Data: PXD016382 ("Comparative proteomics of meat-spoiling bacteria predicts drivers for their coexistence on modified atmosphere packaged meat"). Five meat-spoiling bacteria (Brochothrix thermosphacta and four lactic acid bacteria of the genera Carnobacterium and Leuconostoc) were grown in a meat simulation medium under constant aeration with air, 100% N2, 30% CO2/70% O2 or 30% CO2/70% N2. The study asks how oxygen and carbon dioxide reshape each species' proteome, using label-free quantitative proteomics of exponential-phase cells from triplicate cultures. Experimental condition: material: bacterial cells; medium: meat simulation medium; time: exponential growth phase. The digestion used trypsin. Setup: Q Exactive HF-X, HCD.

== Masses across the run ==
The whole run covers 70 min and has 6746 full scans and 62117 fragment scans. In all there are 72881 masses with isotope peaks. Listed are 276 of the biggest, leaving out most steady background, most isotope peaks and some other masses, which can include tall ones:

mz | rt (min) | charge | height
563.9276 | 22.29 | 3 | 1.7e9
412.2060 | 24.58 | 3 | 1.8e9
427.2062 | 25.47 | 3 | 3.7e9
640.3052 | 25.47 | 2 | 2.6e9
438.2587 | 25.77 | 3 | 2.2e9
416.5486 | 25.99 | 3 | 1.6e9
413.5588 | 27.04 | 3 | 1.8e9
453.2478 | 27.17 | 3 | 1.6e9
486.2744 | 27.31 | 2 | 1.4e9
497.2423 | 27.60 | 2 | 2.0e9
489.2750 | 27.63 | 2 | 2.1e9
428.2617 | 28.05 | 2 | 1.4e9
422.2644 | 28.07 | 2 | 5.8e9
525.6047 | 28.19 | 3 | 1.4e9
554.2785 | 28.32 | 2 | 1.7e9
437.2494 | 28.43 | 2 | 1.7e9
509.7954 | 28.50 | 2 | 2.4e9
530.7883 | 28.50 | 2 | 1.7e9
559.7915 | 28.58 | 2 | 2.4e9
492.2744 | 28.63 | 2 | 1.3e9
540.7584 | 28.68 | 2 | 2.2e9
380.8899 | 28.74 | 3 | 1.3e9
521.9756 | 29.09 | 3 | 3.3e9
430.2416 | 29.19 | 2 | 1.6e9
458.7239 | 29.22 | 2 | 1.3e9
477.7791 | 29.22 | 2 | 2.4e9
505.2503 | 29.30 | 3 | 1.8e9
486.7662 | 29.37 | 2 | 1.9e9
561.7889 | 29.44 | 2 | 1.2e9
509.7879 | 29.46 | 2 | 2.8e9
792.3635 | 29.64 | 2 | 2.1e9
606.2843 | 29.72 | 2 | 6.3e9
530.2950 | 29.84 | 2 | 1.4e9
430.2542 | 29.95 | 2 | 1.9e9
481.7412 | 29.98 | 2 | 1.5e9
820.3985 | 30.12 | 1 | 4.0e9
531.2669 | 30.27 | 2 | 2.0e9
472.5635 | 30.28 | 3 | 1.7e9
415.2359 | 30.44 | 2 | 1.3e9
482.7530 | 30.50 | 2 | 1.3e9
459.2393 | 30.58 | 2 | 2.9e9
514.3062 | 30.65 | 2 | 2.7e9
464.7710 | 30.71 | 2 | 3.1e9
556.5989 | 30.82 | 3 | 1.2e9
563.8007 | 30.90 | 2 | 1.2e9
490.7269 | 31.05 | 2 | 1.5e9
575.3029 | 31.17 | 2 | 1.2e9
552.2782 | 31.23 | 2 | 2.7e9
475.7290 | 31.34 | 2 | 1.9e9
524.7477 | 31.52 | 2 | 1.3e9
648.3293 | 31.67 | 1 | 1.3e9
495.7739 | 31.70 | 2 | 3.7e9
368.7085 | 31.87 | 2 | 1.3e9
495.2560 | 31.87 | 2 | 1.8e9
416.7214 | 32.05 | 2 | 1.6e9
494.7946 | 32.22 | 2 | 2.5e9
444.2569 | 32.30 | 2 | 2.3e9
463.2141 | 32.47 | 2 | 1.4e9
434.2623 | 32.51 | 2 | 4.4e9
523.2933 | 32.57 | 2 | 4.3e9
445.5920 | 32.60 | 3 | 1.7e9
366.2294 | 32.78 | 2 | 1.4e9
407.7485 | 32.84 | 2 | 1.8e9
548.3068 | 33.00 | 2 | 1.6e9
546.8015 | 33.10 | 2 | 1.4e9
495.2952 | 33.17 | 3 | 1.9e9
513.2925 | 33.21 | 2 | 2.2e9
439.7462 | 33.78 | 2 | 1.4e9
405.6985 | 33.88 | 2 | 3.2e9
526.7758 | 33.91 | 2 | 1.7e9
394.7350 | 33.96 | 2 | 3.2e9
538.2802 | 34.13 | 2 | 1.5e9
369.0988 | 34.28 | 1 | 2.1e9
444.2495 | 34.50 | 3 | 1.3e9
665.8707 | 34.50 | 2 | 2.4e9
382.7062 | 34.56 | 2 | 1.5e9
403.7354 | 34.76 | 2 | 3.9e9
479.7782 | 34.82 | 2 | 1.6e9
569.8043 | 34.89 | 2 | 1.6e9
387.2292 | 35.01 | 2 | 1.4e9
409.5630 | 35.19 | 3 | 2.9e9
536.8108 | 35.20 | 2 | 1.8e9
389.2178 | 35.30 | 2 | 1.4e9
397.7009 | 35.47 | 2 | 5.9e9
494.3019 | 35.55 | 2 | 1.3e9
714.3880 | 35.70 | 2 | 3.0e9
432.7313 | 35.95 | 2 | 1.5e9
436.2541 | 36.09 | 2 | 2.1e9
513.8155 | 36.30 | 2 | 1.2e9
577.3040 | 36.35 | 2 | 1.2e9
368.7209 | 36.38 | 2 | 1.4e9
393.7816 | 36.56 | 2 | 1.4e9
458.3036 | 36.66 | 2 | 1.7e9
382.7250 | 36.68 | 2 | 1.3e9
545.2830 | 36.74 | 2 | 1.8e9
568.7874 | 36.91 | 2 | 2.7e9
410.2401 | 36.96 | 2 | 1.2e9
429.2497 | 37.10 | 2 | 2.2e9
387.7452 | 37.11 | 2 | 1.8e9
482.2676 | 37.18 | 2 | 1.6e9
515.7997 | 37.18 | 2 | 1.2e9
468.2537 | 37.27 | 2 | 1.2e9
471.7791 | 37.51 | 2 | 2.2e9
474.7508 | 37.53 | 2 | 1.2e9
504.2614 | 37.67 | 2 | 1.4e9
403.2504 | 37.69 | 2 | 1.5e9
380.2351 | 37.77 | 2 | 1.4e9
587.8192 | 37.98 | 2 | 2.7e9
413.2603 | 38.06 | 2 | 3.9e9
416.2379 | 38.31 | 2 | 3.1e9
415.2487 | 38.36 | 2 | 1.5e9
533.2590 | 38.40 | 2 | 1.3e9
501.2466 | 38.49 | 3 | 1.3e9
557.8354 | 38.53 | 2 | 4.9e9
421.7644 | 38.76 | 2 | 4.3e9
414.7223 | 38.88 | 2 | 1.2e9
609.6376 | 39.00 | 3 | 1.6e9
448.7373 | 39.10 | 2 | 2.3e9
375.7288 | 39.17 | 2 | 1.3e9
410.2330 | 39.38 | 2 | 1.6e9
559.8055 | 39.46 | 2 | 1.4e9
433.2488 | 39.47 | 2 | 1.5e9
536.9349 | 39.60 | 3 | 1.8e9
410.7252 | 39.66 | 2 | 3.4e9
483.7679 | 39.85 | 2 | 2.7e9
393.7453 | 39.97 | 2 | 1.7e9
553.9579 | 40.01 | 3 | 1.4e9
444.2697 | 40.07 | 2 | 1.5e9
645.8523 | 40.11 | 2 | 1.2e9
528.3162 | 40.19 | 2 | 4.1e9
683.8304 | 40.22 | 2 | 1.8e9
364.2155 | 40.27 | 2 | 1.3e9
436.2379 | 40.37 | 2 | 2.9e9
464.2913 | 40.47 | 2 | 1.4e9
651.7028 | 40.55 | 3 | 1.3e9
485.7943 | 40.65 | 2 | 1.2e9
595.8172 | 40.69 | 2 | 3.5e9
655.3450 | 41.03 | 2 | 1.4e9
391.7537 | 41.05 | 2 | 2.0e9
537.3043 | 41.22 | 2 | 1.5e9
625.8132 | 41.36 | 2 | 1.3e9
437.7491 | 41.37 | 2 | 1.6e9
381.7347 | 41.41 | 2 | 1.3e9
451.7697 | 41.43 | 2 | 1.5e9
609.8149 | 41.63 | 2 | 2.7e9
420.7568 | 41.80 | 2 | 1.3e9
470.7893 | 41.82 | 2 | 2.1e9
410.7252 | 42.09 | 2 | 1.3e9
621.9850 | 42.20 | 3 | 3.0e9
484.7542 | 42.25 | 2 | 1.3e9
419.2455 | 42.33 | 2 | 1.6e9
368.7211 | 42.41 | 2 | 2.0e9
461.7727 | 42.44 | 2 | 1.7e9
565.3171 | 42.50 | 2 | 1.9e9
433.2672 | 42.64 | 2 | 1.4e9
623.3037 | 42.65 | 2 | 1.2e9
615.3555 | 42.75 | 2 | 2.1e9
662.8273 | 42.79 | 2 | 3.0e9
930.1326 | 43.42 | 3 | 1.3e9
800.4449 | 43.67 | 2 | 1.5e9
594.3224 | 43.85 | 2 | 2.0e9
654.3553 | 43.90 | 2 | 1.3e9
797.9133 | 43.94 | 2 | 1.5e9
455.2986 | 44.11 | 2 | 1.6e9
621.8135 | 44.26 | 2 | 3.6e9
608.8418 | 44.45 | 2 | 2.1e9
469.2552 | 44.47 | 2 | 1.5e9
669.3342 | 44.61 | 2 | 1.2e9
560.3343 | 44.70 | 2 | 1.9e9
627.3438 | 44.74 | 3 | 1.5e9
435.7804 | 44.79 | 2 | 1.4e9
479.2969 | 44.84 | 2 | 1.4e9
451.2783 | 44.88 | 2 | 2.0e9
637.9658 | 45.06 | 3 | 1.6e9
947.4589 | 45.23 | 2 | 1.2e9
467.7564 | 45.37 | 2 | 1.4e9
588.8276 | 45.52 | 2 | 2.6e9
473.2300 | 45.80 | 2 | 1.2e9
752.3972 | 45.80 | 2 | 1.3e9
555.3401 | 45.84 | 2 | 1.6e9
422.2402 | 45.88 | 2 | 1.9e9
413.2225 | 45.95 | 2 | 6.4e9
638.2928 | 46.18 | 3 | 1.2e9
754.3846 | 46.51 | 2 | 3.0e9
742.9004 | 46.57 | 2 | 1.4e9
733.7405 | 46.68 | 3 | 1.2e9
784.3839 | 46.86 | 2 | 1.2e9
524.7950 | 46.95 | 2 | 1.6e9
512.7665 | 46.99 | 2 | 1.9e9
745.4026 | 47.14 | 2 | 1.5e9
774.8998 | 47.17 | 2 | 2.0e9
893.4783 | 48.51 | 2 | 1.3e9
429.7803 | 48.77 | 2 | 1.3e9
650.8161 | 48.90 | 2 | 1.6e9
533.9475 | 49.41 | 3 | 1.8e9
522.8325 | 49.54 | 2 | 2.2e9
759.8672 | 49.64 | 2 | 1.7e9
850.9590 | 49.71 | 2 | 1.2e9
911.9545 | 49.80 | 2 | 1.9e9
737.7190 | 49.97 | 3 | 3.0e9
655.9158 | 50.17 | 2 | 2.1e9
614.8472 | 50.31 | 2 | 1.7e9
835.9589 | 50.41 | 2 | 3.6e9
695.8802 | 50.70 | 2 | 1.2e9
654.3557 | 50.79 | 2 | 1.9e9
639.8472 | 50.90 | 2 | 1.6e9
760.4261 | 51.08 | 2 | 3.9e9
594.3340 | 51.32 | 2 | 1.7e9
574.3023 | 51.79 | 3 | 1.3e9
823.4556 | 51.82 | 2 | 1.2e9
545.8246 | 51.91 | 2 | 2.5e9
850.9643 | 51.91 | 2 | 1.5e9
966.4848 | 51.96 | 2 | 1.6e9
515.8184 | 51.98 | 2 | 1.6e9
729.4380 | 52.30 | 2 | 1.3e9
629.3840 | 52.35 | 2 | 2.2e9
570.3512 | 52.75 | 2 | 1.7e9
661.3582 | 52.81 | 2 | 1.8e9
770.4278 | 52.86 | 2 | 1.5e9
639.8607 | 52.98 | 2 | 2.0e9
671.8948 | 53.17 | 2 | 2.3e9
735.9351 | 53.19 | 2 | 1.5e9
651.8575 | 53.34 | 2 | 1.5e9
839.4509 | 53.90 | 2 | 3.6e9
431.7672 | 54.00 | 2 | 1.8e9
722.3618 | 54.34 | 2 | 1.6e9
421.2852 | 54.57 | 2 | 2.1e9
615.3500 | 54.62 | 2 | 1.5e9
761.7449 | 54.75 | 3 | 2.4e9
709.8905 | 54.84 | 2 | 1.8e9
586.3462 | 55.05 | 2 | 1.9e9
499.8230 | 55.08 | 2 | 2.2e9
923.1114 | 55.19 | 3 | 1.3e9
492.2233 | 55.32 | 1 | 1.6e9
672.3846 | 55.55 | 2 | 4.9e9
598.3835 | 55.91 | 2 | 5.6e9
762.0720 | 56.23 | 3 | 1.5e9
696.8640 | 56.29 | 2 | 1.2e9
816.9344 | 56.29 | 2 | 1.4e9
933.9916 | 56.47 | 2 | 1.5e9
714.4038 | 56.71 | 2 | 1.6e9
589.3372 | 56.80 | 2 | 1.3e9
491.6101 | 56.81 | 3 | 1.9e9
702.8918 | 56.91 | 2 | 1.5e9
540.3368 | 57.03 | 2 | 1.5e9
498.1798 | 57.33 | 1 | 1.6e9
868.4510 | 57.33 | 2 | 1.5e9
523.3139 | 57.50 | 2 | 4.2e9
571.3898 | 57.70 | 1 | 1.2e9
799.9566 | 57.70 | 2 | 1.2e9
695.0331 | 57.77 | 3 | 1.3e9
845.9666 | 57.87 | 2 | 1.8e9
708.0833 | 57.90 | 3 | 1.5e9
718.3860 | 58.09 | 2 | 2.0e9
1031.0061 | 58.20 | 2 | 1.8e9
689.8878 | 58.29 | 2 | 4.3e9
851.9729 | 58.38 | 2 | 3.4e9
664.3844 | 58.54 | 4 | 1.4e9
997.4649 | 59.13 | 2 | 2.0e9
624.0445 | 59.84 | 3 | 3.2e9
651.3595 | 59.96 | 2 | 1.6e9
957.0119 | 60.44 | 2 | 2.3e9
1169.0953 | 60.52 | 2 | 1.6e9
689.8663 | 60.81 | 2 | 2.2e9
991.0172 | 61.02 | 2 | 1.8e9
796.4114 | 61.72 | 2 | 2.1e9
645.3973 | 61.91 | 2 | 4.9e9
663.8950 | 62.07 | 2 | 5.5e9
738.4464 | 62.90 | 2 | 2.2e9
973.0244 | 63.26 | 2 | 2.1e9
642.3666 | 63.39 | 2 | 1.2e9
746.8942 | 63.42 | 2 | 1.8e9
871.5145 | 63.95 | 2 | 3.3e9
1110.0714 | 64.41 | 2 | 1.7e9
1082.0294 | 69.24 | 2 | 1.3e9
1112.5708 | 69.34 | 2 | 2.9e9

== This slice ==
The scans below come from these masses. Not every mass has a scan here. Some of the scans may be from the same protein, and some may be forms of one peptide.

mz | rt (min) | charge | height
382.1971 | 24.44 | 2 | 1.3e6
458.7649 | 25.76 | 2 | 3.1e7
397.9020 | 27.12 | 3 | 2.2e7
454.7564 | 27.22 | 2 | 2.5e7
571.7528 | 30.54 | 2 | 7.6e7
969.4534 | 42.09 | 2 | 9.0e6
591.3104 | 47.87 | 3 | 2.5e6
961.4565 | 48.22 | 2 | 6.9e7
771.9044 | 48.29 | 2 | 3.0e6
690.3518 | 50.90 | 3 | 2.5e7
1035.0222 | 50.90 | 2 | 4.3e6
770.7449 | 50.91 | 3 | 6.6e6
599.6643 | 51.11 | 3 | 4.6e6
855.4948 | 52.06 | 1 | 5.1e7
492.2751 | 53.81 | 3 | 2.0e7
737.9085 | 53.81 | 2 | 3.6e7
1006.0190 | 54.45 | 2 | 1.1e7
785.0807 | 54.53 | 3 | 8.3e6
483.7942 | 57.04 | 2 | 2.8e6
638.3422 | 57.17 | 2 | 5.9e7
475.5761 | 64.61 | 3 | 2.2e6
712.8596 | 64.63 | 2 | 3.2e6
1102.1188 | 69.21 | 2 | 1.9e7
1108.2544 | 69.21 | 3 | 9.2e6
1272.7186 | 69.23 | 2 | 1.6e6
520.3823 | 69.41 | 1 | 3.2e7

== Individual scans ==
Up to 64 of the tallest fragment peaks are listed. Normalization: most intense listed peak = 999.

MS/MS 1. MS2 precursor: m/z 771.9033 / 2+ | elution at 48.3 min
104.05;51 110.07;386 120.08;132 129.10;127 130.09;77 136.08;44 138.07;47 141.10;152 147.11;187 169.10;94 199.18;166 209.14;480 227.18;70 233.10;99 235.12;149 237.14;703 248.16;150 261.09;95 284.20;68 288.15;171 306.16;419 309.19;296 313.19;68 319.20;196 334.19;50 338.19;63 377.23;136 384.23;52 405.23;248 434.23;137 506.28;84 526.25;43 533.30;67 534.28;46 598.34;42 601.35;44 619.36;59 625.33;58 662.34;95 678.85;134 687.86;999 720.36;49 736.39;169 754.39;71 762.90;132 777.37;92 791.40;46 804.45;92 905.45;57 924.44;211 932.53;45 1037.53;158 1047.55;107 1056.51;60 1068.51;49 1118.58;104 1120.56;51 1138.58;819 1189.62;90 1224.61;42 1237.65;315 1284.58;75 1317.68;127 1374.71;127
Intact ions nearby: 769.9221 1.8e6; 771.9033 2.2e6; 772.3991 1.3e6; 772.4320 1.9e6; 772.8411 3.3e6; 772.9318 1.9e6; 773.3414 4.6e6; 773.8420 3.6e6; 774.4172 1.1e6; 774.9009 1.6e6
Sequences that fit:
- APHVTLFDEVDATK 0.99
Peak identities: 110.07 [H immonium] | 120.08 [F immonium] | 129.10 [y1-H2O] | 130.09 [y1-NH3] | 141.10 [a2] | 147.11 [y1] | 169.10 [b2] | 209.14 [HV-CO internal] | 235.12 [PH internal] | 237.14 [HV internal] | 248.16 [y2] | 288.15 [b3-H2O] | 306.16 [b3] | 319.20 [y3] | 334.19 [PHV internal] | 338.19 [HVT internal] | 377.23 [a4] | 405.23 [b4] | 434.23 [y4] | 506.28 [b5] | 533.30 [y5] | 601.35 [b6-H2O] | 619.36 [b6] | 662.34 [y6] | 678.85 [y12-H2O 2+] | 687.86 [y12 2+] | 736.39 [y13 2+] | 762.90 [precursor-H2O 2+] | 777.37 [y7] | 924.44 [y8] | 1037.53 [y9] | 1120.56 [y10-H2O] | 1138.58 [y10] | 1224.61 [b11] | 1237.65 [y11] | 1374.71 [y12]

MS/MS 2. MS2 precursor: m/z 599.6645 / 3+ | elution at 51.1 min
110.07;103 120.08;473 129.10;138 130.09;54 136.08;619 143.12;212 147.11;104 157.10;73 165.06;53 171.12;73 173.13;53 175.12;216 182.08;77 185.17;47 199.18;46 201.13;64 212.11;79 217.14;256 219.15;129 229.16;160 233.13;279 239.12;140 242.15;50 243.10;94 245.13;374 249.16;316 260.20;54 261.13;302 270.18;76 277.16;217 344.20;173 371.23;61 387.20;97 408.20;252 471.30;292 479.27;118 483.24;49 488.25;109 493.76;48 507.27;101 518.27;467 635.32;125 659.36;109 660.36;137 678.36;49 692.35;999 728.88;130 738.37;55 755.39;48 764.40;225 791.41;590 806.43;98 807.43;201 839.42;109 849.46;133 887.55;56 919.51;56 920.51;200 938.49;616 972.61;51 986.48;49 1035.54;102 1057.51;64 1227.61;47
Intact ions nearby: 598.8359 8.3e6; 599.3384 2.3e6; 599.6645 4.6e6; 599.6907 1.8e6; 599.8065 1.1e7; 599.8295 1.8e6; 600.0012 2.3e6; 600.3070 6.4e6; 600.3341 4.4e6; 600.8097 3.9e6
Sequences that fit:
- VGIATDTDHGLFVPNIK 0.99
Peak identities: 110.07 [H immonium] | 120.08 [F immonium] | 129.10 [a2] | 130.09 [y1-NH3] | 147.11 [y1] | 157.10 [b2] | 260.20 [y2] | 270.18 [b3] | 471.30 [y4] | 678.36 [y12 2+] | 728.88 [y13 2+] | 755.39 [y14-H2O 2+] | 764.40 [y14 2+] | 849.46 [y16 2+] | 887.55 [y8] | 1227.61 [b12]

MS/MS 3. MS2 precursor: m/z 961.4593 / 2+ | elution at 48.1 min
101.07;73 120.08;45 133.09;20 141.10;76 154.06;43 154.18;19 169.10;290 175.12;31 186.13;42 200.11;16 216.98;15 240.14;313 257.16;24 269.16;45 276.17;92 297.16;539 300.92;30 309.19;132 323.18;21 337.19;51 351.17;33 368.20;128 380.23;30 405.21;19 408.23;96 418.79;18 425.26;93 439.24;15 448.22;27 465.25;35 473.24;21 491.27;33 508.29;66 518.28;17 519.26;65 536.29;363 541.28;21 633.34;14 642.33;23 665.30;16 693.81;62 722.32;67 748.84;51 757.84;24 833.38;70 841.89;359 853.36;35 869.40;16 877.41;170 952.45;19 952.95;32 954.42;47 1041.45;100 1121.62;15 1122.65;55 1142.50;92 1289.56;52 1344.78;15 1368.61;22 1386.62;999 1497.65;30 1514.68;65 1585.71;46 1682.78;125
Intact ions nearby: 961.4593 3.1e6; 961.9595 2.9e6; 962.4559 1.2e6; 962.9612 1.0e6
Sequences that fit:
- PAAPAQPFTSTMGEMETR 0.99
Peak identities: 101.07 [Q immonium] | 120.08 [F immonium] | 141.10 [a2] | 169.10 [b2] | 175.12 [y1] | 200.11 [AQ internal] | 240.14 [b3] | 276.17 [y2] | 297.16 [PAQ internal] | 337.19 [b4] | 368.20 [APAQ internal] | 380.23 [a5] | 405.21 [y3] | 408.23 [b5] | 508.29 [a6] | 518.28 [b6-H2O] | 519.26 [b6-NH3] | 536.29 [b6] | 541.28 [PAQPF internal] | 633.34 [b7] | 642.33 [PAQPFT internal] | 665.30 [y5] | 693.81 [y12 2+] | 722.32 [y6] | 748.84 [y13-H2O 2+] | 757.84 [y13 2+] | 833.38 [y15-NH3 2+] | 841.89 [y15 2+] | 853.36 [y7] | 877.41 [y16 2+] | 952.45 [precursor-H2O 2+] | 952.95 [precursor-H2O 2+ M+1] | 954.42 [y8] | 1041.45 [y9] | 1142.50 [y10] | 1289.56 [y11] | 1368.61 [y12-H2O] | 1386.62 [y12] | 1497.65 [y13-NH3] | 1514.68 [y13] | 1585.71 [y14] | 1682.78 [y15]

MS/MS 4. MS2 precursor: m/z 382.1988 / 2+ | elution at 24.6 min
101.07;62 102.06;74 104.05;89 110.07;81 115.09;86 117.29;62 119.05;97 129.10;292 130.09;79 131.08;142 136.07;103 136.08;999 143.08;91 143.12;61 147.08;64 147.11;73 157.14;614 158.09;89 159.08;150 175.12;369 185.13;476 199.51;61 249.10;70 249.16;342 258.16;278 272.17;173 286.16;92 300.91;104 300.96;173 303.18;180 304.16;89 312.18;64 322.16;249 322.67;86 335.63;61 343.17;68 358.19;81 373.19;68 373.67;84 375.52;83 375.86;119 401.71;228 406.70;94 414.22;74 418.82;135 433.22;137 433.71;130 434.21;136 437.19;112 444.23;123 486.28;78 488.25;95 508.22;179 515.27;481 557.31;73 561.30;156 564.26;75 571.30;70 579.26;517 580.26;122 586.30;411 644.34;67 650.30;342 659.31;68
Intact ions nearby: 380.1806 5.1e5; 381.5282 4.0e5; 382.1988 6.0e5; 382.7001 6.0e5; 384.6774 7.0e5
Sequences that fit:
- LAAADM[+15.9949]R 0.99
Peak identities: 104.05 [M immonium] | 157.14 [a2] | 158.09 [y1-NH3] | 175.12 [y1] | 185.13 [b2] | 258.16 [y2-CH4SO] | 322.16 [y2] | 373.19 [precursor-H2O 2+] | 437.19 [y3] | 444.23 [y4-CH4SO] | 508.22 [y4] | 515.27 [y5-CH4SO] | 579.26 [y5] | 586.30 [y6-CH4SO] | 650.30 [y6]

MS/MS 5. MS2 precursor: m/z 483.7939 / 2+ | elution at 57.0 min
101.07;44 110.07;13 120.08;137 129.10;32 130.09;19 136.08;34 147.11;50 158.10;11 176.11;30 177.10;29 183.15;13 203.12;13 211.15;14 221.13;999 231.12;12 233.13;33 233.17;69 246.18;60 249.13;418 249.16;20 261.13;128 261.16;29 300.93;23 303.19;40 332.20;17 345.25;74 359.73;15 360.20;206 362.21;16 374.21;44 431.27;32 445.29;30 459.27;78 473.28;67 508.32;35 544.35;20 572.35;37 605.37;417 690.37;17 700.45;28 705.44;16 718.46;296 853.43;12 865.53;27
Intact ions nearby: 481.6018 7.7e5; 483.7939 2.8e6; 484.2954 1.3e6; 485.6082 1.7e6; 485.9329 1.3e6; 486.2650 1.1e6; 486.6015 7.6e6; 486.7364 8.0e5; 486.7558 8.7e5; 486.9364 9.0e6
Sequences that fit:
- TFLPYVVK 0.99
Peak identities: 120.08 [F immonium] | 129.10 [y1-H2O] | 130.09 [y1-NH3] | 136.08 [Y immonium] | 147.11 [y1] | 183.15 [LP-CO internal] | 211.15 [LP internal] | 221.13 [a2] | 231.12 [b2-H2O] | 233.13 [PY-CO internal] | 233.17 [FL-CO internal] | 246.18 [y2] | 249.13 [b2] | 261.13 [PY internal] | 261.16 [FL internal] | 303.19 [y5 2+] | 345.25 [y3] | 359.73 [y6 2+] | 360.20 [PYV internal] | 362.21 [b3] | 374.21 [LPY internal] | 431.27 [a4] | 459.27 [b4] | 473.28 [LPYV internal] | 508.32 [y4] | 605.37 [y5] | 718.46 [y6] | 865.53 [y7]

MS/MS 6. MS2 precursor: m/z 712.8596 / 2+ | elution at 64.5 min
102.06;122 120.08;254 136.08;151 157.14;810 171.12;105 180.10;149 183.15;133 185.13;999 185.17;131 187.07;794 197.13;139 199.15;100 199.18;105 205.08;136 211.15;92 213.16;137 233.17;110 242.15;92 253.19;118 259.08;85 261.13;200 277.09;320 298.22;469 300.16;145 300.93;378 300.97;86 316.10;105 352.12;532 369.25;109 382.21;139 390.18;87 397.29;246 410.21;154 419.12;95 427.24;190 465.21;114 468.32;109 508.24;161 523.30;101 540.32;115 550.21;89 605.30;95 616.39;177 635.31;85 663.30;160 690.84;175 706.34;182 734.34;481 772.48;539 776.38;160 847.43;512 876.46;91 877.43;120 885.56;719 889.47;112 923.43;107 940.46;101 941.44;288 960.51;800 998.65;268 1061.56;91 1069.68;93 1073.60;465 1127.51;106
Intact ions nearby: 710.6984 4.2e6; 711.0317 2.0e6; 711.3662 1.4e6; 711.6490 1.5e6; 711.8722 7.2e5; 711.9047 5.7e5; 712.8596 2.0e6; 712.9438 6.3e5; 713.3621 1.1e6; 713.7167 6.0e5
Sequences that fit:
- ALLADPELLLM[+15.9949]EG + an aluminium ion in place of three protons (+23.958 Da) (site open) 0.90
Peak identities: 102.06 [E immonium] | 157.14 [a2] | 185.13 [b2] | 187.07 [y2-H2O] | 205.08 [y2] | 259.08 [M[+15.9949]E-H2O internal] | 261.13 [LM[+15.9949] internal] | 277.09 [M[+15.9949]E internal] | 298.22 [b3] | 352.12 [y3] | 369.25 [b4] | 390.18 [LM[+15.9949]E internal] | 465.21 [y4] | 508.24 [b5] | 605.30 [b6] | 706.34 [a7] | 734.34 [b7] | 847.43 [b8] | 960.51 [b9] | 1073.60 [b10] | 1127.51 [y10]

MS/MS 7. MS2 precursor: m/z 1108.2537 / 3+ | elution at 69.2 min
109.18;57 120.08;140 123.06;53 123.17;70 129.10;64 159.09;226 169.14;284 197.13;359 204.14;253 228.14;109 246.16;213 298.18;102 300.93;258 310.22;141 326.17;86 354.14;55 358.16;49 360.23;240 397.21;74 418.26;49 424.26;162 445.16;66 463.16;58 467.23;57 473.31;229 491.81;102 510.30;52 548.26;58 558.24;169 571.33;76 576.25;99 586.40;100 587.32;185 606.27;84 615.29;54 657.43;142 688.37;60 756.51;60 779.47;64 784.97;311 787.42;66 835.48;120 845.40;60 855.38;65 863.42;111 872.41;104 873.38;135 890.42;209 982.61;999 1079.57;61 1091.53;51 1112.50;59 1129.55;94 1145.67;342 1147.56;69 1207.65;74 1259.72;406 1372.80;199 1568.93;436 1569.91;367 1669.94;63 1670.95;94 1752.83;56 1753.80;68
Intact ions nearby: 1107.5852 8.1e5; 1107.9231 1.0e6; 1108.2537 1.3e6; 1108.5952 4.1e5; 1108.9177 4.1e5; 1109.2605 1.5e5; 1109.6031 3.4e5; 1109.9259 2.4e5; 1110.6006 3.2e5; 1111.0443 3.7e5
Sequences that fit:
- GGSC[+57.0215]TISNIGSIGGGWFTPVINYPEVAILGVGK via the M+2 peak 0.90
Peak identities: 120.08 [F immonium] | 129.10 [y1-H2O] | 159.09 [W immonium] | 169.14 [PV-CO internal] | 197.13 [PV internal] | 204.14 [y2] | 228.14 [NI internal] | 298.18 [TPV internal] | 310.22 [PVI internal] | 326.17 [PEV internal] | 358.16 [GGGW internal] | 360.23 [y4] | 397.21 [PEVA internal] | 424.26 [PVIN internal] | 445.16 [b5-H2O] | 463.16 [b5] | 473.31 [y5] | 491.81 [y10 2+] | 510.30 [PEVAI internal] | 548.26 [a6] | 558.24 [b6-H2O] | 576.25 [b6] | 586.40 [y6] | 657.43 [y7] | 756.51 [y8] | 784.97 [y15 2+] | 835.48 [y16 2+] | 872.41 [b9-H2O] | 873.38 [b9-NH3] | 890.42 [b9] | 982.61 [y10] | 1129.55 [b12-H2O] | 1145.67 [y11] | 1147.56 [b12] | 1207.65 [y24-NH3 2+] | 1259.72 [y12] | 1372.80 [y13] | 1568.93 [y15] | 1752.83 [b18]

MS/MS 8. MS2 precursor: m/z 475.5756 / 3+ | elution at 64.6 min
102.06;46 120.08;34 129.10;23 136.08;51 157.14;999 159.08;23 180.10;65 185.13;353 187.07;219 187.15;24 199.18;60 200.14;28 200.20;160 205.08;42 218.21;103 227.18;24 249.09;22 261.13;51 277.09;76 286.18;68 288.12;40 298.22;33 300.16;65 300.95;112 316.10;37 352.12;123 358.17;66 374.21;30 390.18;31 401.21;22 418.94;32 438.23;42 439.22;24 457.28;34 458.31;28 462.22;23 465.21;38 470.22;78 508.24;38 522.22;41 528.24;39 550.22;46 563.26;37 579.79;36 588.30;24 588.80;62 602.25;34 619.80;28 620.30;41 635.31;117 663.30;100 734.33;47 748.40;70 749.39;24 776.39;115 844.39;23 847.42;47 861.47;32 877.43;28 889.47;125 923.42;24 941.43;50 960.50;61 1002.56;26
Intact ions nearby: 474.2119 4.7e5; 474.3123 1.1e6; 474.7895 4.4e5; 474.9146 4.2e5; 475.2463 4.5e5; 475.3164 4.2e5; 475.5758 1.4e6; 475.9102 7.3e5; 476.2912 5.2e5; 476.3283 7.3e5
Same neutral mass as scan 6, at another charge and at about the same time. A modification may sit on another residue here, which would move the fragments between the two sites. Shared peaks include scan 6's b2, b3, b7, b8, b9, y2, y3 and y4.
Sequences that fit:
- ALLADPELLLM[+15.9949]EG with an aluminium ion in place of three protons (+23.958 Da); the site is not settled 0.90
Peak identities: 102.06 [E immonium] | 157.14 [a2] | 185.13 [b2] | 187.07 [y2-H2O] | 199.18 [LL-CO internal] | 205.08 [y2] | 227.18 [LL internal] | 249.09 [M[+15.9949]E-CO internal] | 261.13 [LM[+15.9949] internal] | 277.09 [M[+15.9949]E internal] | 288.12 [y3-CH4SO] | 298.22 [b3] | 300.16 [LAD internal] | 352.12 [y3] | 374.21 [LLM[+15.9949] internal] | 390.18 [LM[+15.9949]E internal] | 401.21 [y4-CH4SO] | 465.21 [y4] | 734.33 [b7] | 844.39 [y7] | 847.42 [b8] | 877.43 [y8-CH4SO] | 923.42 [y8-H2O] | 941.43 [y8] | 960.50 [b9]

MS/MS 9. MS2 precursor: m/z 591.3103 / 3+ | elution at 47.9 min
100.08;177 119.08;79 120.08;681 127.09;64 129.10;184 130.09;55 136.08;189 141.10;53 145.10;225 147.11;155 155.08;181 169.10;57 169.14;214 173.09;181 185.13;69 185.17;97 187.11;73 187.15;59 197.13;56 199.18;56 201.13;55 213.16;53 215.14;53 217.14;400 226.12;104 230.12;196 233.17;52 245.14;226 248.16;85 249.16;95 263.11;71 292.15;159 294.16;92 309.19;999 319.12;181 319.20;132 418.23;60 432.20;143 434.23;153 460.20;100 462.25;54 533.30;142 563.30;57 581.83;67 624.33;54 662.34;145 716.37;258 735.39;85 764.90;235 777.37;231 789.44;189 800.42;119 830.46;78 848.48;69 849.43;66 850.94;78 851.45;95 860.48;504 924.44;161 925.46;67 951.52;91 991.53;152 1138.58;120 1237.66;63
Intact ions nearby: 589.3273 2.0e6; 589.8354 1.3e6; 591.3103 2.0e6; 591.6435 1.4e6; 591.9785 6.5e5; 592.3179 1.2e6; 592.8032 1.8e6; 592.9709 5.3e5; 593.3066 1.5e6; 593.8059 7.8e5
Compared with scan 1, the neutral mass is about 229.12 Da heavier. Recurring here: scan 1's y3, y4, y5, y6, y7, y8, y10 and y11. Moved by the same mass, divided by the ion's charge: that scan's b5 to 735.39 (b7 here), b6 to 848.48 (b8 here), y13 2+ to 850.94 (y15 2+ here).
Sequences that fit:
- ATAPH[+57.0215]VTLFDEVDATK 0.75
- other 0.25
Peak identities: 120.08 [F immonium] | 129.10 [y1-H2O] | 130.09 [y1-NH3] | 145.10 [a2] | 147.11 [y1] | 155.08 [b2-H2O] | 173.09 [b2] | 226.12 [b3-H2O] | 248.16 [y2] | 319.20 [y3] | 434.23 [y4] | 462.25 [APH[+57.0215]V internal] | 533.30 [y5] | 662.34 [y6] | 716.37 [y12 2+] | 735.39 [b7] | 764.90 [y13 2+] | 777.37 [y7] | 800.42 [y14 2+] | 830.46 [b8-H2O] | 848.48 [b8] | 850.94 [y15 2+] | 924.44 [y8] | 1138.58 [y10] | 1237.66 [y11]

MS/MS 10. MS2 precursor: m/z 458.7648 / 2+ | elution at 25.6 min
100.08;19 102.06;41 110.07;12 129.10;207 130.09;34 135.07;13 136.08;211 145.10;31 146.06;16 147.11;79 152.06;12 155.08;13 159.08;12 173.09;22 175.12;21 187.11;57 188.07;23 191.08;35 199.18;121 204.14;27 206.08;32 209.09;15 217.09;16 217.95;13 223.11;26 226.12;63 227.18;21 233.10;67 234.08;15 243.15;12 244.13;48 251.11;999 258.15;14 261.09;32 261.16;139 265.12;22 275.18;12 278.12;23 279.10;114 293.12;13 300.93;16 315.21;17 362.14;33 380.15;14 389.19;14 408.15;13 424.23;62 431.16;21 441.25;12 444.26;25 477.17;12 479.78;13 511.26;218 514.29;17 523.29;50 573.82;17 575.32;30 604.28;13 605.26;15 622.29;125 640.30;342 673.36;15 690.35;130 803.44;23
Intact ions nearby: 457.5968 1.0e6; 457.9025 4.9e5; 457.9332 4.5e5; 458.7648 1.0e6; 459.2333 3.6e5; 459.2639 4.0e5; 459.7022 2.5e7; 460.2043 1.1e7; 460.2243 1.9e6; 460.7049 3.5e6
Sequences that fit:
- IIDGATAQK 0.90
Peak identities: 129.10 [y1-H2O] | 130.09 [y1-NH3] | 147.11 [y1] | 199.18 [a2] | 227.18 [b2] | 258.15 [y2-NH3] | 275.18 [y2] | 575.32 [y6] | 690.35 [y7] | 803.44 [y8]
Likely also present: DYESYNK, charge 2, m/z 459.70; its peaks: 261.16 [y2] | 279.10 [b2] | 408.15 [b3] | 424.23 [y3] | 511.26 [y4] | 640.30 [y5]

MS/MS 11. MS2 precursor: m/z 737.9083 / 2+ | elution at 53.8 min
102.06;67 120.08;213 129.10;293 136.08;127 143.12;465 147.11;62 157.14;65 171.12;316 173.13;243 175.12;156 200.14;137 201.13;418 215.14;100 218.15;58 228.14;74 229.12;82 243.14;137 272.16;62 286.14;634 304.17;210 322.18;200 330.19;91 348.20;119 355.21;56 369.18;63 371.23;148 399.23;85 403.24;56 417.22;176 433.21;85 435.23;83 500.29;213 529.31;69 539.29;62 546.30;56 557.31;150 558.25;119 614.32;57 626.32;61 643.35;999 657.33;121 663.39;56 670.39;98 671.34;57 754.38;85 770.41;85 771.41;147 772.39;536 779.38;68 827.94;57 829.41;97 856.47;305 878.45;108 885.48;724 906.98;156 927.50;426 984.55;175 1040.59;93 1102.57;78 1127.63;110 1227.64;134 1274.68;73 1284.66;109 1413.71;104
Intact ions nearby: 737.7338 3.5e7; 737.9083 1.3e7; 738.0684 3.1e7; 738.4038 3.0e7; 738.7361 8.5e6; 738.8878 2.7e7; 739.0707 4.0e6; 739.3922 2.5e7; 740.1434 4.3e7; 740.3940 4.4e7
Sequences that fit:
- SIFSIAGEITTHAK 0.99
Peak identities: 102.06 [E immonium] | 120.08 [F immonium] | 129.10 [y1-H2O] | 147.11 [y1] | 173.13 [a2] | 200.14 [y2-H2O] | 201.13 [b2] | 218.15 [y2] | 272.16 [SIA internal] | 330.19 [b3-H2O] | 348.20 [b3] | 355.21 [y3] | 417.22 [b4-H2O] | 435.23 [b4] | 557.31 [y5] | 670.39 [y6] | 856.47 [y8] | 927.50 [y9] | 1040.59 [y10] | 1127.63 [y11] | 1274.68 [y12]
Likely also present: GLDISAIKEGNEVIEPLEER, charge 3, m/z 737.73; its peaks: 171.12 [b2] | 175.12 [y1] | 286.14 [b3] | 304.17 [y2] | 399.23 [b4] | 433.21 [y3] | 546.30 [y4] | 643.35 [y5] | 772.39 [y6] | 885.48 [y7] | 984.55 [b10] | 1227.64 [b12] | 1284.66 [y11] | 1413.71 [y12]

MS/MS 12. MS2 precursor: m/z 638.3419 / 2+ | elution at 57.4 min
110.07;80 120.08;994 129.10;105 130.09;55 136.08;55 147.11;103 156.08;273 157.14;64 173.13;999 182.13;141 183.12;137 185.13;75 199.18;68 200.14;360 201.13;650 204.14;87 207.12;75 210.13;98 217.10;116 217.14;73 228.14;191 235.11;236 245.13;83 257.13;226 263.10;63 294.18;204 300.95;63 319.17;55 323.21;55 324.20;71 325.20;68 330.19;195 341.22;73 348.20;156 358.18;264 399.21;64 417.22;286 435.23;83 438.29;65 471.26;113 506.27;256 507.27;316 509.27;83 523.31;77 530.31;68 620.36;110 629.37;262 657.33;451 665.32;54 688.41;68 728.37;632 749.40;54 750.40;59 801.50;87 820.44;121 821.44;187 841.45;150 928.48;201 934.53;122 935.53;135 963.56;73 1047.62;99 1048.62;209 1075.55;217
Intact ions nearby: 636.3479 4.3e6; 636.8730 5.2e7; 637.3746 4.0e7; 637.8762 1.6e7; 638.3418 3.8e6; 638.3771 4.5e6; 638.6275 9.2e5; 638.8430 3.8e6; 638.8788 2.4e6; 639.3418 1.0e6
Against scan 11, the neutral mass is about 199.13 Da lighter. The peaks in common include that scan's b2, b3 and b4. Shifted by that mass: scan 11's y3 to 156.08 (y1 here), y5 to 358.18 (y3 here), y6 to 471.26 (y4 here), y8 to 657.33 (y6 here), y9 to 728.37 (y7 here).
Sequences that fit:
- SIFSIAGEITTH 0.99
Peak identities: 110.07 [H immonium] | 120.08 [F immonium] | 156.08 [y1] | 157.14 [IA-CO internal] | 173.13 [a2] | 183.12 [b2-H2O] | 185.13 [IA internal] | 201.13 [b2] | 207.12 [FS-CO internal] | 217.10 [FS-H2O internal] | 235.11 [FS internal] | 257.13 [y2] | 330.19 [b3-H2O] | 348.20 [b3] | 358.18 [y3] | 417.22 [b4-H2O] | 435.23 [b4] | 471.26 [y4] | 530.31 [b5-H2O] | 657.33 [y6] | 728.37 [y7] | 841.45 [y8] | 928.48 [y9] | 1075.55 [y10]

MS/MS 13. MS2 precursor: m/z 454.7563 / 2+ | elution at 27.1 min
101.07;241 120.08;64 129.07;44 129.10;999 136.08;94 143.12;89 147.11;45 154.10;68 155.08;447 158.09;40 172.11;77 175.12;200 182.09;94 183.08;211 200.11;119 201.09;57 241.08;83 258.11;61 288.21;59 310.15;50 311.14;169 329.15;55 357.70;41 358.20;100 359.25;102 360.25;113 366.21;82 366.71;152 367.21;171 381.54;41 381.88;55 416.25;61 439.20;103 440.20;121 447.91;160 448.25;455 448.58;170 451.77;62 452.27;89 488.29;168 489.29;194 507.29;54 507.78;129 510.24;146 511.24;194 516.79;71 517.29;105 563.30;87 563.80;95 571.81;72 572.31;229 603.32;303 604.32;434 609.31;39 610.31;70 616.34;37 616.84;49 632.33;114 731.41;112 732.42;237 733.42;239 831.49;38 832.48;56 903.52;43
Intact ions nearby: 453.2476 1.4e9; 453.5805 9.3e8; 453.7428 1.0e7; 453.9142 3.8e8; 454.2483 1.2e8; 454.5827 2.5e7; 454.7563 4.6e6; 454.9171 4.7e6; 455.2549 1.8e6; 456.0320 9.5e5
Sequences that fit:
- FKDIAADK via the M+1 peak 0.50
- other 0.50
Peak identities: 120.08 [F immonium] | 147.11 [y1] | 517.29 [y5] | 632.33 [y6]

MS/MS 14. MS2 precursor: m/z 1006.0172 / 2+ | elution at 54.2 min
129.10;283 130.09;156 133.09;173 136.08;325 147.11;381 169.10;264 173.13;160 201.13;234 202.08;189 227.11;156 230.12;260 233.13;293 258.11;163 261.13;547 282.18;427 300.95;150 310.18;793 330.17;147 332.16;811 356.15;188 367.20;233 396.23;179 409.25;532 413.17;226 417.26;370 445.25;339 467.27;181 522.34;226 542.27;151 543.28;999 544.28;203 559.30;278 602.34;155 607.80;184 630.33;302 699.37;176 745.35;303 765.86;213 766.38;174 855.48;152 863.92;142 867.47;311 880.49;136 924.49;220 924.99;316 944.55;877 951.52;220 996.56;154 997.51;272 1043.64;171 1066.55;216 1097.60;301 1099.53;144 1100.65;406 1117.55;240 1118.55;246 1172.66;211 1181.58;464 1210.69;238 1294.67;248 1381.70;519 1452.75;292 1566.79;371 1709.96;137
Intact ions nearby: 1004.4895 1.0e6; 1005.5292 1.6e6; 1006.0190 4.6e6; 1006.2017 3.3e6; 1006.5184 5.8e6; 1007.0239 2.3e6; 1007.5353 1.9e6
Sequences that fit:
- YPALNASIDDATQEIVYK 0.99
Peak identities: 129.10 [y1-H2O] | 130.09 [y1-NH3] | 136.08 [Y immonium] | 147.11 [y1] | 169.10 [PA internal] | 173.13 [SI-CO internal] | 201.13 [SI internal] | 230.12 [TQ internal] | 233.13 [a2] | 258.11 [QE internal] | 261.13 [b2] | 282.18 [PAL internal] | 310.18 [y2] | 332.16 [b3] | 396.23 [PALN internal] | 409.25 [y3] | 417.26 [a4] | 445.25 [b4] | 467.27 [PALNA internal] | 522.34 [y4] | 542.27 [b5-NH3] | 559.30 [b5] | 602.34 [a6] | 630.33 [b6] | 880.49 [y7] | 924.49 [y17 2+] | 924.99 [y17 2+ M+1] | 951.52 [y8] | 997.51 [precursor-NH3 2+] | 1066.55 [y9] | 1181.58 [y10] | 1294.67 [y11] | 1381.70 [y12] | 1452.75 [y13] | 1566.79 [y14]

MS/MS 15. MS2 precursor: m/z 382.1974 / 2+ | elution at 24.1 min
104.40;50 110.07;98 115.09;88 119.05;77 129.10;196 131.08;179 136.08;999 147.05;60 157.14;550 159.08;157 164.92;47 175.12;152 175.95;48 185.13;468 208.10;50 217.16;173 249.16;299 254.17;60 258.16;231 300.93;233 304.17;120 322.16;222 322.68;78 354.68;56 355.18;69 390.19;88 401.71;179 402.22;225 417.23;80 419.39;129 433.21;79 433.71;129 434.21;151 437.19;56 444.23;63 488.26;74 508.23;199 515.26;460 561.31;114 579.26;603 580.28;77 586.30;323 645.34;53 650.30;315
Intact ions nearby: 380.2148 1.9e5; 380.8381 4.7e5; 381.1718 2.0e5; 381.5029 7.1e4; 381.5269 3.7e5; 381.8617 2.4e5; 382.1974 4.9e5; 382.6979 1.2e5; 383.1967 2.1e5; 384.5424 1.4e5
The same precursor as scan 4. The peaks in common include scan 4's b2, y1, y2, y3, y4, y5 and y6.
Sequences that fit:
- LAAADM[+15.9949]R 0.99
Peak identities: 157.14 [a2] | 175.12 [y1] | 185.13 [b2] | 258.16 [y2-CH4SO] | 322.16 [y2] | 437.19 [y3] | 444.23 [y4-CH4SO] | 508.23 [y4] | 515.26 [y5-CH4SO] | 579.26 [y5] | 586.30 [y6-CH4SO] | 650.30 [y6]

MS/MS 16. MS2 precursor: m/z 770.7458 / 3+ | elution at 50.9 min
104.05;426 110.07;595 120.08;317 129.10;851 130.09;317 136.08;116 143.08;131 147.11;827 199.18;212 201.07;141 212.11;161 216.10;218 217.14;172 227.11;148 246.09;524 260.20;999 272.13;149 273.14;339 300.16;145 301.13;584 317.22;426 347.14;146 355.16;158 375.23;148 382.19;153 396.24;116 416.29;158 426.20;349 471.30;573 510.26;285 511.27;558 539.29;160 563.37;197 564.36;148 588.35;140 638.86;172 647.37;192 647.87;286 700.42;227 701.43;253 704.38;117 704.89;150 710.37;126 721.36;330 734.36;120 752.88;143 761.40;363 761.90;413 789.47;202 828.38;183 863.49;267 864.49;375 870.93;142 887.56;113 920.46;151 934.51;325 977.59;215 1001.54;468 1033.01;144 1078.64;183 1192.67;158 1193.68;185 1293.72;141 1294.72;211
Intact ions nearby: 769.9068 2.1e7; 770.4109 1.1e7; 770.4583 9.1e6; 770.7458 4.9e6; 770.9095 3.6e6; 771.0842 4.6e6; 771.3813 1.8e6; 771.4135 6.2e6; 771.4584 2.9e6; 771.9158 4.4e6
Relative to scan 2, the neutral mass is about 513.24 Da heavier. Recurring here: scan 2's y1, y2, y4 and y8.
Sequences that fit:
- HYVNVGIATDTDHGLFVPNIK 0.90
Peak identities: 110.07 [H immonium] | 120.08 [F immonium] | 129.10 [y1-H2O] | 130.09 [y1-NH3] | 136.08 [Y immonium] | 147.11 [y1] | 260.20 [y2] | 273.14 [a2] | 301.13 [b2] | 382.19 [b3-H2O] | 471.30 [y4] | 870.93 [b16 2+] | 887.56 [y8] | 920.46 [b17 2+]
Likely also present: MNTNTLYHFVGIK, charge 2, m/z 769.41; its peaks: 246.09 [b2] | 317.22 [y3] | 347.14 [b3] | 416.29 [y4] | 700.42 [y6] | 863.49 [y7]

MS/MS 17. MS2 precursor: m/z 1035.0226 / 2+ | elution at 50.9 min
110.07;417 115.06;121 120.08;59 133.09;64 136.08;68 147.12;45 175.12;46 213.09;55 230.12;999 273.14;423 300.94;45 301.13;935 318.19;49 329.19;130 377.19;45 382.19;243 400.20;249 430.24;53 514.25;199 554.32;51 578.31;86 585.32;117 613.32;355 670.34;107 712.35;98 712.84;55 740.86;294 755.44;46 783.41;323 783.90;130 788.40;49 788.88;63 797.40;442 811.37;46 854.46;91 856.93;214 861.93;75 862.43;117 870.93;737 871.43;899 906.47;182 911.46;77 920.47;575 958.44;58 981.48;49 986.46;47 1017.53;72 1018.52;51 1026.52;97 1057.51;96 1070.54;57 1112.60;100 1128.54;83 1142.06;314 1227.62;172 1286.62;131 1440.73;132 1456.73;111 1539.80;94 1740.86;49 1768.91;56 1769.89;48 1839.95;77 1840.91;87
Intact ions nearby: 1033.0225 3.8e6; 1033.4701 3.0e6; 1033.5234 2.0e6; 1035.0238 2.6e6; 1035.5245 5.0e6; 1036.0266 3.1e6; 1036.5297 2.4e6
Relative to scan 16, this peptide measures about 241.18 Da lighter. The two peak together, so the shorter may have broken off the longer in the ion source. Shared peaks include that scan's b2, b16 2+ and b17 2+. Shifted by that mass: that scan's y4 to 230.12 (y2 here).
Sequences that fit:
- HYVNVGIATDTDHGLFVPN 0.99
Peak identities: 110.07 [H immonium] | 120.08 [F immonium] | 136.08 [Y immonium] | 213.09 [y2-NH3] | 230.12 [y2] | 273.14 [a2] | 301.13 [b2] | 318.19 [GLF internal] | 329.19 [y3] | 377.19 [YVN internal] | 382.19 [b3-H2O] | 400.20 [b3] | 514.25 [b4] | 585.32 [a5] | 613.32 [b5] | 670.34 [b6] | 712.35 [b13 2+] | 740.86 [b14 2+] | 788.40 [b15-H2O 2+] | 788.88 [b15-NH3 2+] | 797.40 [b15 2+] | 854.46 [b8] | 861.93 [b16-H2O 2+] | 862.43 [b16-H2O 2+ M+1] | 870.93 [b16 2+] | 871.43 [b16 2+ M+1] | 911.46 [b17-H2O 2+] | 920.47 [b17 2+] | 1026.52 [precursor-NH3 2+] | 1070.54 [b10] | 1286.62 [b12] | 1456.73 [y14] | 1740.86 [b16] | 1768.91 [y17]

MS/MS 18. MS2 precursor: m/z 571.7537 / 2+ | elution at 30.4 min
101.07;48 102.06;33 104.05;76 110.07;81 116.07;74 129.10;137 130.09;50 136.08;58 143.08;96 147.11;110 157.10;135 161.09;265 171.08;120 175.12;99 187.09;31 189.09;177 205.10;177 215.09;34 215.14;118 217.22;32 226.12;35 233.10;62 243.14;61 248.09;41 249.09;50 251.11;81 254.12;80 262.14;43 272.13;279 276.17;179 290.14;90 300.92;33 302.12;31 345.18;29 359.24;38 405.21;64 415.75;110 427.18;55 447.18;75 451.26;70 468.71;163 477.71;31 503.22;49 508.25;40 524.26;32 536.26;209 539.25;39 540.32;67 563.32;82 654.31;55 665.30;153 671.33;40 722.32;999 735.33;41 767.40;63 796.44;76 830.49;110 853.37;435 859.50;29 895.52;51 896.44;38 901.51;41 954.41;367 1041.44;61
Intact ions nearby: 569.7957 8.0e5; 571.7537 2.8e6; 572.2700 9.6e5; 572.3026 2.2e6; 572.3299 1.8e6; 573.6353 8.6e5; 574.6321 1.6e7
Relative to scan 3, the neutral mass is about 779.41 Da lighter. Recurring here: that scan's y1, y2, y3, y5, y6, y7 and y8.
Sequences that fit:
- TSTMGEMETR 0.99
Peak identities: 102.06 [E immonium] | 104.05 [M immonium] | 161.09 [a2] | 171.08 [b2-H2O] | 175.12 [y1] | 189.09 [b2] | 205.10 [TM-CO internal] | 215.09 [TM-H2O internal] | 233.10 [TM internal] | 262.14 [a3] | 272.13 [b3-H2O] | 276.17 [y2] | 290.14 [b3] | 405.21 [y3] | 427.18 [y7 2+] | 468.71 [y8-H2O 2+] | 477.71 [y8 2+] | 536.26 [y4] | 665.30 [y5] | 722.32 [y6] | 853.37 [y7] | 954.41 [y8]

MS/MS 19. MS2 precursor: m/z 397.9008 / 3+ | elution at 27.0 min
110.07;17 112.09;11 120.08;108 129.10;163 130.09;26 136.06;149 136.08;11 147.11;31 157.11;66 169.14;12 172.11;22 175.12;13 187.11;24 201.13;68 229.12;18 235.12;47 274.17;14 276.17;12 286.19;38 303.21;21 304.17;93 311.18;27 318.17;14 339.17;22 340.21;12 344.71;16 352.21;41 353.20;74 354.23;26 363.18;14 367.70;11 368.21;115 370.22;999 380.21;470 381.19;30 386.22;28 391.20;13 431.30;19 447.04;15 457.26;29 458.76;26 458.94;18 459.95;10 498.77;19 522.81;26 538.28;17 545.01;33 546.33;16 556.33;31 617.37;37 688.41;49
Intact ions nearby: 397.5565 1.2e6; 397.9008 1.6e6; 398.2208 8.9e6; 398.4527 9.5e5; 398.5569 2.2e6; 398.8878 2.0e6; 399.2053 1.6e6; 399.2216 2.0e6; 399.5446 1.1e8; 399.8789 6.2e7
Sequences that fit:
- FKDIAADKGVK 0.90
Peak identities: 120.08 [F immonium] | 129.10 [y1-H2O] | 130.09 [y1-NH3] | 147.11 [y1] | 276.17 [b2] | 303.21 [y3] | 344.71 [y7 2+] | 391.20 [b3] | 431.30 [y4] | 458.76 [y9 2+] | 522.81 [y10 2+] | 546.33 [y5] | 617.37 [y6] | 688.41 [y7]

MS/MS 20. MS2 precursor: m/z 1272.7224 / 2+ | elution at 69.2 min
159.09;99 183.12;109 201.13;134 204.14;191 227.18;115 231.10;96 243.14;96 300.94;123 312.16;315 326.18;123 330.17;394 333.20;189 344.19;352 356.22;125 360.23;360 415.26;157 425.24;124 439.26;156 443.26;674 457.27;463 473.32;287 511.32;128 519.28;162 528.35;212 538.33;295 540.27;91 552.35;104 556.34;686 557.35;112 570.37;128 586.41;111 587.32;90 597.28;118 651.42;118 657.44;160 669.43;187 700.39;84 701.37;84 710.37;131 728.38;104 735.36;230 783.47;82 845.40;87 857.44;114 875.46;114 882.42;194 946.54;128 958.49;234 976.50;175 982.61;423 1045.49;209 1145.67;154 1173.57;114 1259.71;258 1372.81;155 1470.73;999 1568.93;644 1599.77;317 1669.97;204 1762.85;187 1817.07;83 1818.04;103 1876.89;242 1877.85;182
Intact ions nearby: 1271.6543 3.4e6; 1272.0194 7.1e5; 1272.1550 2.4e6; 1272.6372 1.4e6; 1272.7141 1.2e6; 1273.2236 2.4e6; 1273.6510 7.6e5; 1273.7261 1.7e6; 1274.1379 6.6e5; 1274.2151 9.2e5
Sequences that fit:
- IGSIGGGWFTPVINYPEVAILGVGK 0.90
Peak identities: 159.09 [W immonium] | 204.14 [y2] | 326.18 [PEV internal] | 360.23 [y4] | 473.32 [y5] | 657.44 [y7] | 710.37 [b8-H2O] | 728.38 [b8] | 857.44 [b9-H2O] | 875.46 [b9] | 958.49 [b10-H2O] | 976.50 [b10] | 982.61 [y10] | 1145.67 [y11] | 1259.71 [y12] | 1372.81 [y13] | 1568.93 [y15] | 1669.97 [y16]

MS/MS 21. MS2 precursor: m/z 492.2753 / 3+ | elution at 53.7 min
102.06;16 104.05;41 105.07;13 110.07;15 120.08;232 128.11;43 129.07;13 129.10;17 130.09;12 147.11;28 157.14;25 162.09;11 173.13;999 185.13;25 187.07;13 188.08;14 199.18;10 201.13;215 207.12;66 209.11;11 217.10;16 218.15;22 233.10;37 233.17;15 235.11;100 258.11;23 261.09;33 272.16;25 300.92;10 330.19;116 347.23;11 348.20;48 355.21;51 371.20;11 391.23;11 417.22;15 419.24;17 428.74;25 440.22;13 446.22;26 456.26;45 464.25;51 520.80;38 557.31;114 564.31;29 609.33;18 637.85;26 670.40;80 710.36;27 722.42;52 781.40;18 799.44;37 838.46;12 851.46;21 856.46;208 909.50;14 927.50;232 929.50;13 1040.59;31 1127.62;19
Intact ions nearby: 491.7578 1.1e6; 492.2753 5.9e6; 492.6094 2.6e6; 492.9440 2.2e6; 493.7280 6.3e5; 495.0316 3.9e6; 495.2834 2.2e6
Same neutral mass as scan 11, in a different charge state and at about the same time. Shared peaks include scan 11's y2, y3, y5, y6, y8, y9, y10 and y11.
Sequences that fit:
- SIFSIAGEITTHAK 0.99
Peak identities: 102.06 [E immonium] | 110.07 [H immonium] | 120.08 [F immonium] | 129.07 [AG internal] | 129.10 [y1-H2O] | 130.09 [y1-NH3] | 147.11 [y1] | 157.14 [IA-CO internal] | 173.13 [a2] | 185.13 [IA internal] | 187.07 [GE internal] | 201.13 [b2] | 207.12 [FS-CO internal] | 209.11 [HA internal] | 217.10 [FS-H2O internal] | 218.15 [y2] | 235.11 [FS internal] | 258.11 [AGE internal] | 272.16 [SIA internal] | 330.19 [b3-H2O] | 348.20 [b3] | 355.21 [y3] | 371.20 [IAGE internal] | 417.22 [b4-H2O] | 419.24 [FSIA internal] | 428.74 [y8 2+] | 456.26 [y4] | 464.25 [y9 2+] | 520.80 [y10 2+] | 557.31 [y5] | 564.31 [y11 2+] | 637.85 [y12 2+] | 670.40 [y6] | 799.44 [y7] | 838.46 [y8-H2O] | 856.46 [y8] | 909.50 [y9-H2O] | 927.50 [y9] | 1040.59 [y10] | 1127.62 [y11]

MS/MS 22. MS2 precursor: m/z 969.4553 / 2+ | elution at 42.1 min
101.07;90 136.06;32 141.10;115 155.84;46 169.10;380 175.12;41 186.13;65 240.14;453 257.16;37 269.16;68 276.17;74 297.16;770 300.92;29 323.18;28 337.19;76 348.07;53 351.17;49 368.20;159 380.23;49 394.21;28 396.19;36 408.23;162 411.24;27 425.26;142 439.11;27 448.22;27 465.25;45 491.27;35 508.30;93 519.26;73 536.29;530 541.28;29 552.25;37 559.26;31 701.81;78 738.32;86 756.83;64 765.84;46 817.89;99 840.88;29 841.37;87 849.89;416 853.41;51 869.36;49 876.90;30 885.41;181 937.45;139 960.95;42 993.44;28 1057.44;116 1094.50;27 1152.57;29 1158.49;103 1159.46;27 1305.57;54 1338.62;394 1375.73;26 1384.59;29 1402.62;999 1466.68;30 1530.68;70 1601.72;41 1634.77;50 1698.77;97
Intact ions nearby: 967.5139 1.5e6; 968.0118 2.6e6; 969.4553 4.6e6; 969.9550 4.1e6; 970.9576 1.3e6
Against scan 3, the neutral mass is about 15.99 Da heavier. The peaks in common include that scan's b2, b3, b4, b5, b6, y1 and y2. Shifted by that mass: scan 3's y6 to 738.32, y7 to 869.36, y9 to 1057.44, y10 to 1158.49, y11 to 1305.57.
Sequences that fit:
- PAAPAQPFTSTMGEM[+15.9949]ETR 0.99
Peak identities: 101.07 [Q immonium] | 141.10 [a2] | 169.10 [b2] | 175.12 [y1] | 240.14 [b3] | 276.17 [y2] | 297.16 [PAQ internal] | 337.19 [b4] | 368.20 [APAQ internal] | 380.23 [a5] | 394.21 [PAQP internal] | 408.23 [b5] | 508.30 [a6] | 519.26 [b6-NH3] | 536.29 [b6] | 541.28 [PAQPF internal] | 552.25 [y4] | 701.81 [y12 2+] | 738.32 [y6] | 756.83 [y13-H2O 2+] | 765.84 [y13 2+] | 817.89 [y15-CH4SO 2+] | 840.88 [y15-H2O 2+] | 841.37 [y15-NH3 2+] | 849.89 [y15 2+] | 853.41 [y16-CH4SO 2+] | 869.36 [y7] | 876.90 [y16-NH3 2+] | 885.41 [y16 2+] | 937.45 [precursor-CH4SO 2+] | 993.44 [y9-CH4SO] | 1057.44 [y9] | 1094.50 [y10-CH4SO] | 1158.49 [y10] | 1305.57 [y11] | 1338.62 [y12-CH4SO] | 1402.62 [y12] | 1466.68 [y13-CH4SO] | 1530.68 [y13] | 1601.72 [y14] | 1634.77 [y15-CH4SO] | 1698.77 [y15]

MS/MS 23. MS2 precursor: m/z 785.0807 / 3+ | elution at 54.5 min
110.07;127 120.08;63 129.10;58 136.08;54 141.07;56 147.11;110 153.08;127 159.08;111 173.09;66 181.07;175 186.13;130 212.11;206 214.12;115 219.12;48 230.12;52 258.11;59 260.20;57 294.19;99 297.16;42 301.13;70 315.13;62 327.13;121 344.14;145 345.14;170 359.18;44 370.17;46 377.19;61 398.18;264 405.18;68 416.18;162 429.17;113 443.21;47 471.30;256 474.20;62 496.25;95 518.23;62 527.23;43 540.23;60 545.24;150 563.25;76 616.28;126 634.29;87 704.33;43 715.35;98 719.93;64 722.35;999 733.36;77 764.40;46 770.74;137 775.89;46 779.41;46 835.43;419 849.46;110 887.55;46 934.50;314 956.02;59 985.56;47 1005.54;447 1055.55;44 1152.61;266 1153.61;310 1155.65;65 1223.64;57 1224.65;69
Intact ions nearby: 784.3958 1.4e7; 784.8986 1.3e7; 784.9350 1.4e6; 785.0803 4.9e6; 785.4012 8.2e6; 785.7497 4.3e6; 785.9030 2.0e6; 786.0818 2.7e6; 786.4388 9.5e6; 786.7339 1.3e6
Sequences that fit:
- [+43.0058]-HYVNVGIATDTDHGLFVPNIK 0.40
- other 0.60
Peak identities: 110.07 [H immonium] | 120.08 [F immonium] | 129.10 [y1-H2O] | 136.08 [Y immonium] | 147.11 [y1] | 153.08 [a1] | 181.07 [b1] | 260.20 [y2] | 344.14 [b2] | 377.19 [YVN internal] | 443.21 [b3] | 471.30 [y4] | 540.23 [b4-NH3] | 764.40 [y14 2+] | 779.41 [precursor-NH3 3+] | 849.46 [y16 2+] | 887.55 [y8] | 956.02 [y18 2+]

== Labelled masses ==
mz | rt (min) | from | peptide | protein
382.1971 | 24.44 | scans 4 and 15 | LAAADM[+15.9949]R | Dihydrolipoamide acetyltransferase component of pyruvate dehydrogenase complex (A0A7Z8G3R1)
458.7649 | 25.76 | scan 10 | IIDGATAQK | Dihydrolipoamide acetyltransferase component of pyruvate dehydrogenase complex (A0A7Z8G3R1)
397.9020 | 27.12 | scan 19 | FKDIAADKGVK | Dihydrolipoamide acetyltransferase component of pyruvate dehydrogenase complex (A0A7Z8G3R1)
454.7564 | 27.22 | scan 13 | FKDIAADK via the M+1 peak (only a guess) | Dihydrolipoamide acetyltransferase component of pyruvate dehydrogenase complex (A0A7Z8G3R1), if the peptide is right
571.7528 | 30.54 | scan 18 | TSTMGEMETR | Dihydrolipoamide acetyltransferase component of pyruvate dehydrogenase complex (A0A7Z8G3R1)
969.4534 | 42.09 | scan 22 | PAAPAQPFTSTMGEM[+15.9949]ETR | Dihydrolipoamide acetyltransferase component of pyruvate dehydrogenase complex (A0A7Z8G3R1)
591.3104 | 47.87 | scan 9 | ATAPH[+57.0215]VTLFDEVDATK (uncertain) | Dihydrolipoamide acetyltransferase component of pyruvate dehydrogenase complex (A0A7Z8G3R1), if the peptide is right
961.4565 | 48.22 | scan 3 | PAAPAQPFTSTMGEMETR | Dihydrolipoamide acetyltransferase component of pyruvate dehydrogenase complex (A0A7Z8G3R1)
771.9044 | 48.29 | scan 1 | APHVTLFDEVDATK | Dihydrolipoamide acetyltransferase component of pyruvate dehydrogenase complex (A0A7Z8G3R1)
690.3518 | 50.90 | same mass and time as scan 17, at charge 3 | HYVNVGIATDTDHGLFVPN | Dihydrolipoamide acetyltransferase component of pyruvate dehydrogenase complex (A0A7Z8G3R1)
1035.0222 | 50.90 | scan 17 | HYVNVGIATDTDHGLFVPN | Dihydrolipoamide acetyltransferase component of pyruvate dehydrogenase complex (A0A7Z8G3R1)
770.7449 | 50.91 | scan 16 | HYVNVGIATDTDHGLFVPNIK | Dihydrolipoamide acetyltransferase component of pyruvate dehydrogenase complex (A0A7Z8G3R1)
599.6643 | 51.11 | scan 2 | VGIATDTDHGLFVPNIK | Dihydrolipoamide acetyltransferase component of pyruvate dehydrogenase complex (A0A7Z8G3R1)
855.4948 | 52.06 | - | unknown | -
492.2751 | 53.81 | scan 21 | SIFSIAGEITTHAK | Dihydrolipoamide acetyltransferase component of pyruvate dehydrogenase complex (A0A7Z8G3R1)
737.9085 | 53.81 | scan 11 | SIFSIAGEITTHAK | Dihydrolipoamide acetyltransferase component of pyruvate dehydrogenase complex (A0A7Z8G3R1)
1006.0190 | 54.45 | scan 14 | YPALNASIDDATQEIVYK | Dihydrolipoamide acetyltransferase component of pyruvate dehydrogenase complex (A0A7Z8G3R1)
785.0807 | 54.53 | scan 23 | [+43.0058]-HYVNVGIATDTDHGLFVPNIK (only a guess) | Dihydrolipoamide acetyltransferase component of pyruvate dehydrogenase complex (A0A7Z8G3R1), if the peptide is right
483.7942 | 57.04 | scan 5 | TFLPYVVK | Dihydrolipoamide acetyltransferase component of pyruvate dehydrogenase complex (A0A7Z8G3R1)
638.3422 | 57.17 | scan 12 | SIFSIAGEITTH | Dihydrolipoamide acetyltransferase component of pyruvate dehydrogenase complex (A0A7Z8G3R1)
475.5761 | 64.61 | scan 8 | ALLADPELLLM[+15.9949]EG plus an aluminium ion in place of three protons (+23.958 Da), site not determined | Dihydrolipoamide acetyltransferase component of pyruvate dehydrogenase complex (A0A7Z8G3R1)
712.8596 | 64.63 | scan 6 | ALLADPELLLM[+15.9949]EG + an aluminium ion in place of three protons (+23.958 Da) (site open) | Dihydrolipoamide acetyltransferase component of pyruvate dehydrogenase complex (A0A7Z8G3R1)
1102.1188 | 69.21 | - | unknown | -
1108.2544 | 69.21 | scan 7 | GGSC[+57.0215]TISNIGSIGGGWFTPVINYPEVAILGVGK via the M+2 peak | Dihydrolipoamide acetyltransferase component of pyruvate dehydrogenase complex (A0A7Z8G3R1)
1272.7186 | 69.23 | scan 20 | IGSIGGGWFTPVINYPEVAILGVGK | Dihydrolipoamide acetyltransferase component of pyruvate dehydrogenase complex (A0A7Z8G3R1)
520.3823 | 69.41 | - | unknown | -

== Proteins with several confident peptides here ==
- Scans 1, 2, 3, 4, 5, 6, 7, 8, 10, 11, 12, 14, 15, 16, 17, 18, 19, 20, 21 and 22: 16 peptides of Dihydrolipoamide acetyltransferase component of pyruvate dehydrogenase complex (CKN69_11240, A0A7Z8G3R1). These scans cover residues 301-318, 339-352, 360-370, 372-379, 388-426, 432-445, 452-491, 520-528 and 535-547 of its 547 residues. Scans 9, 13 and 23 may belong here too.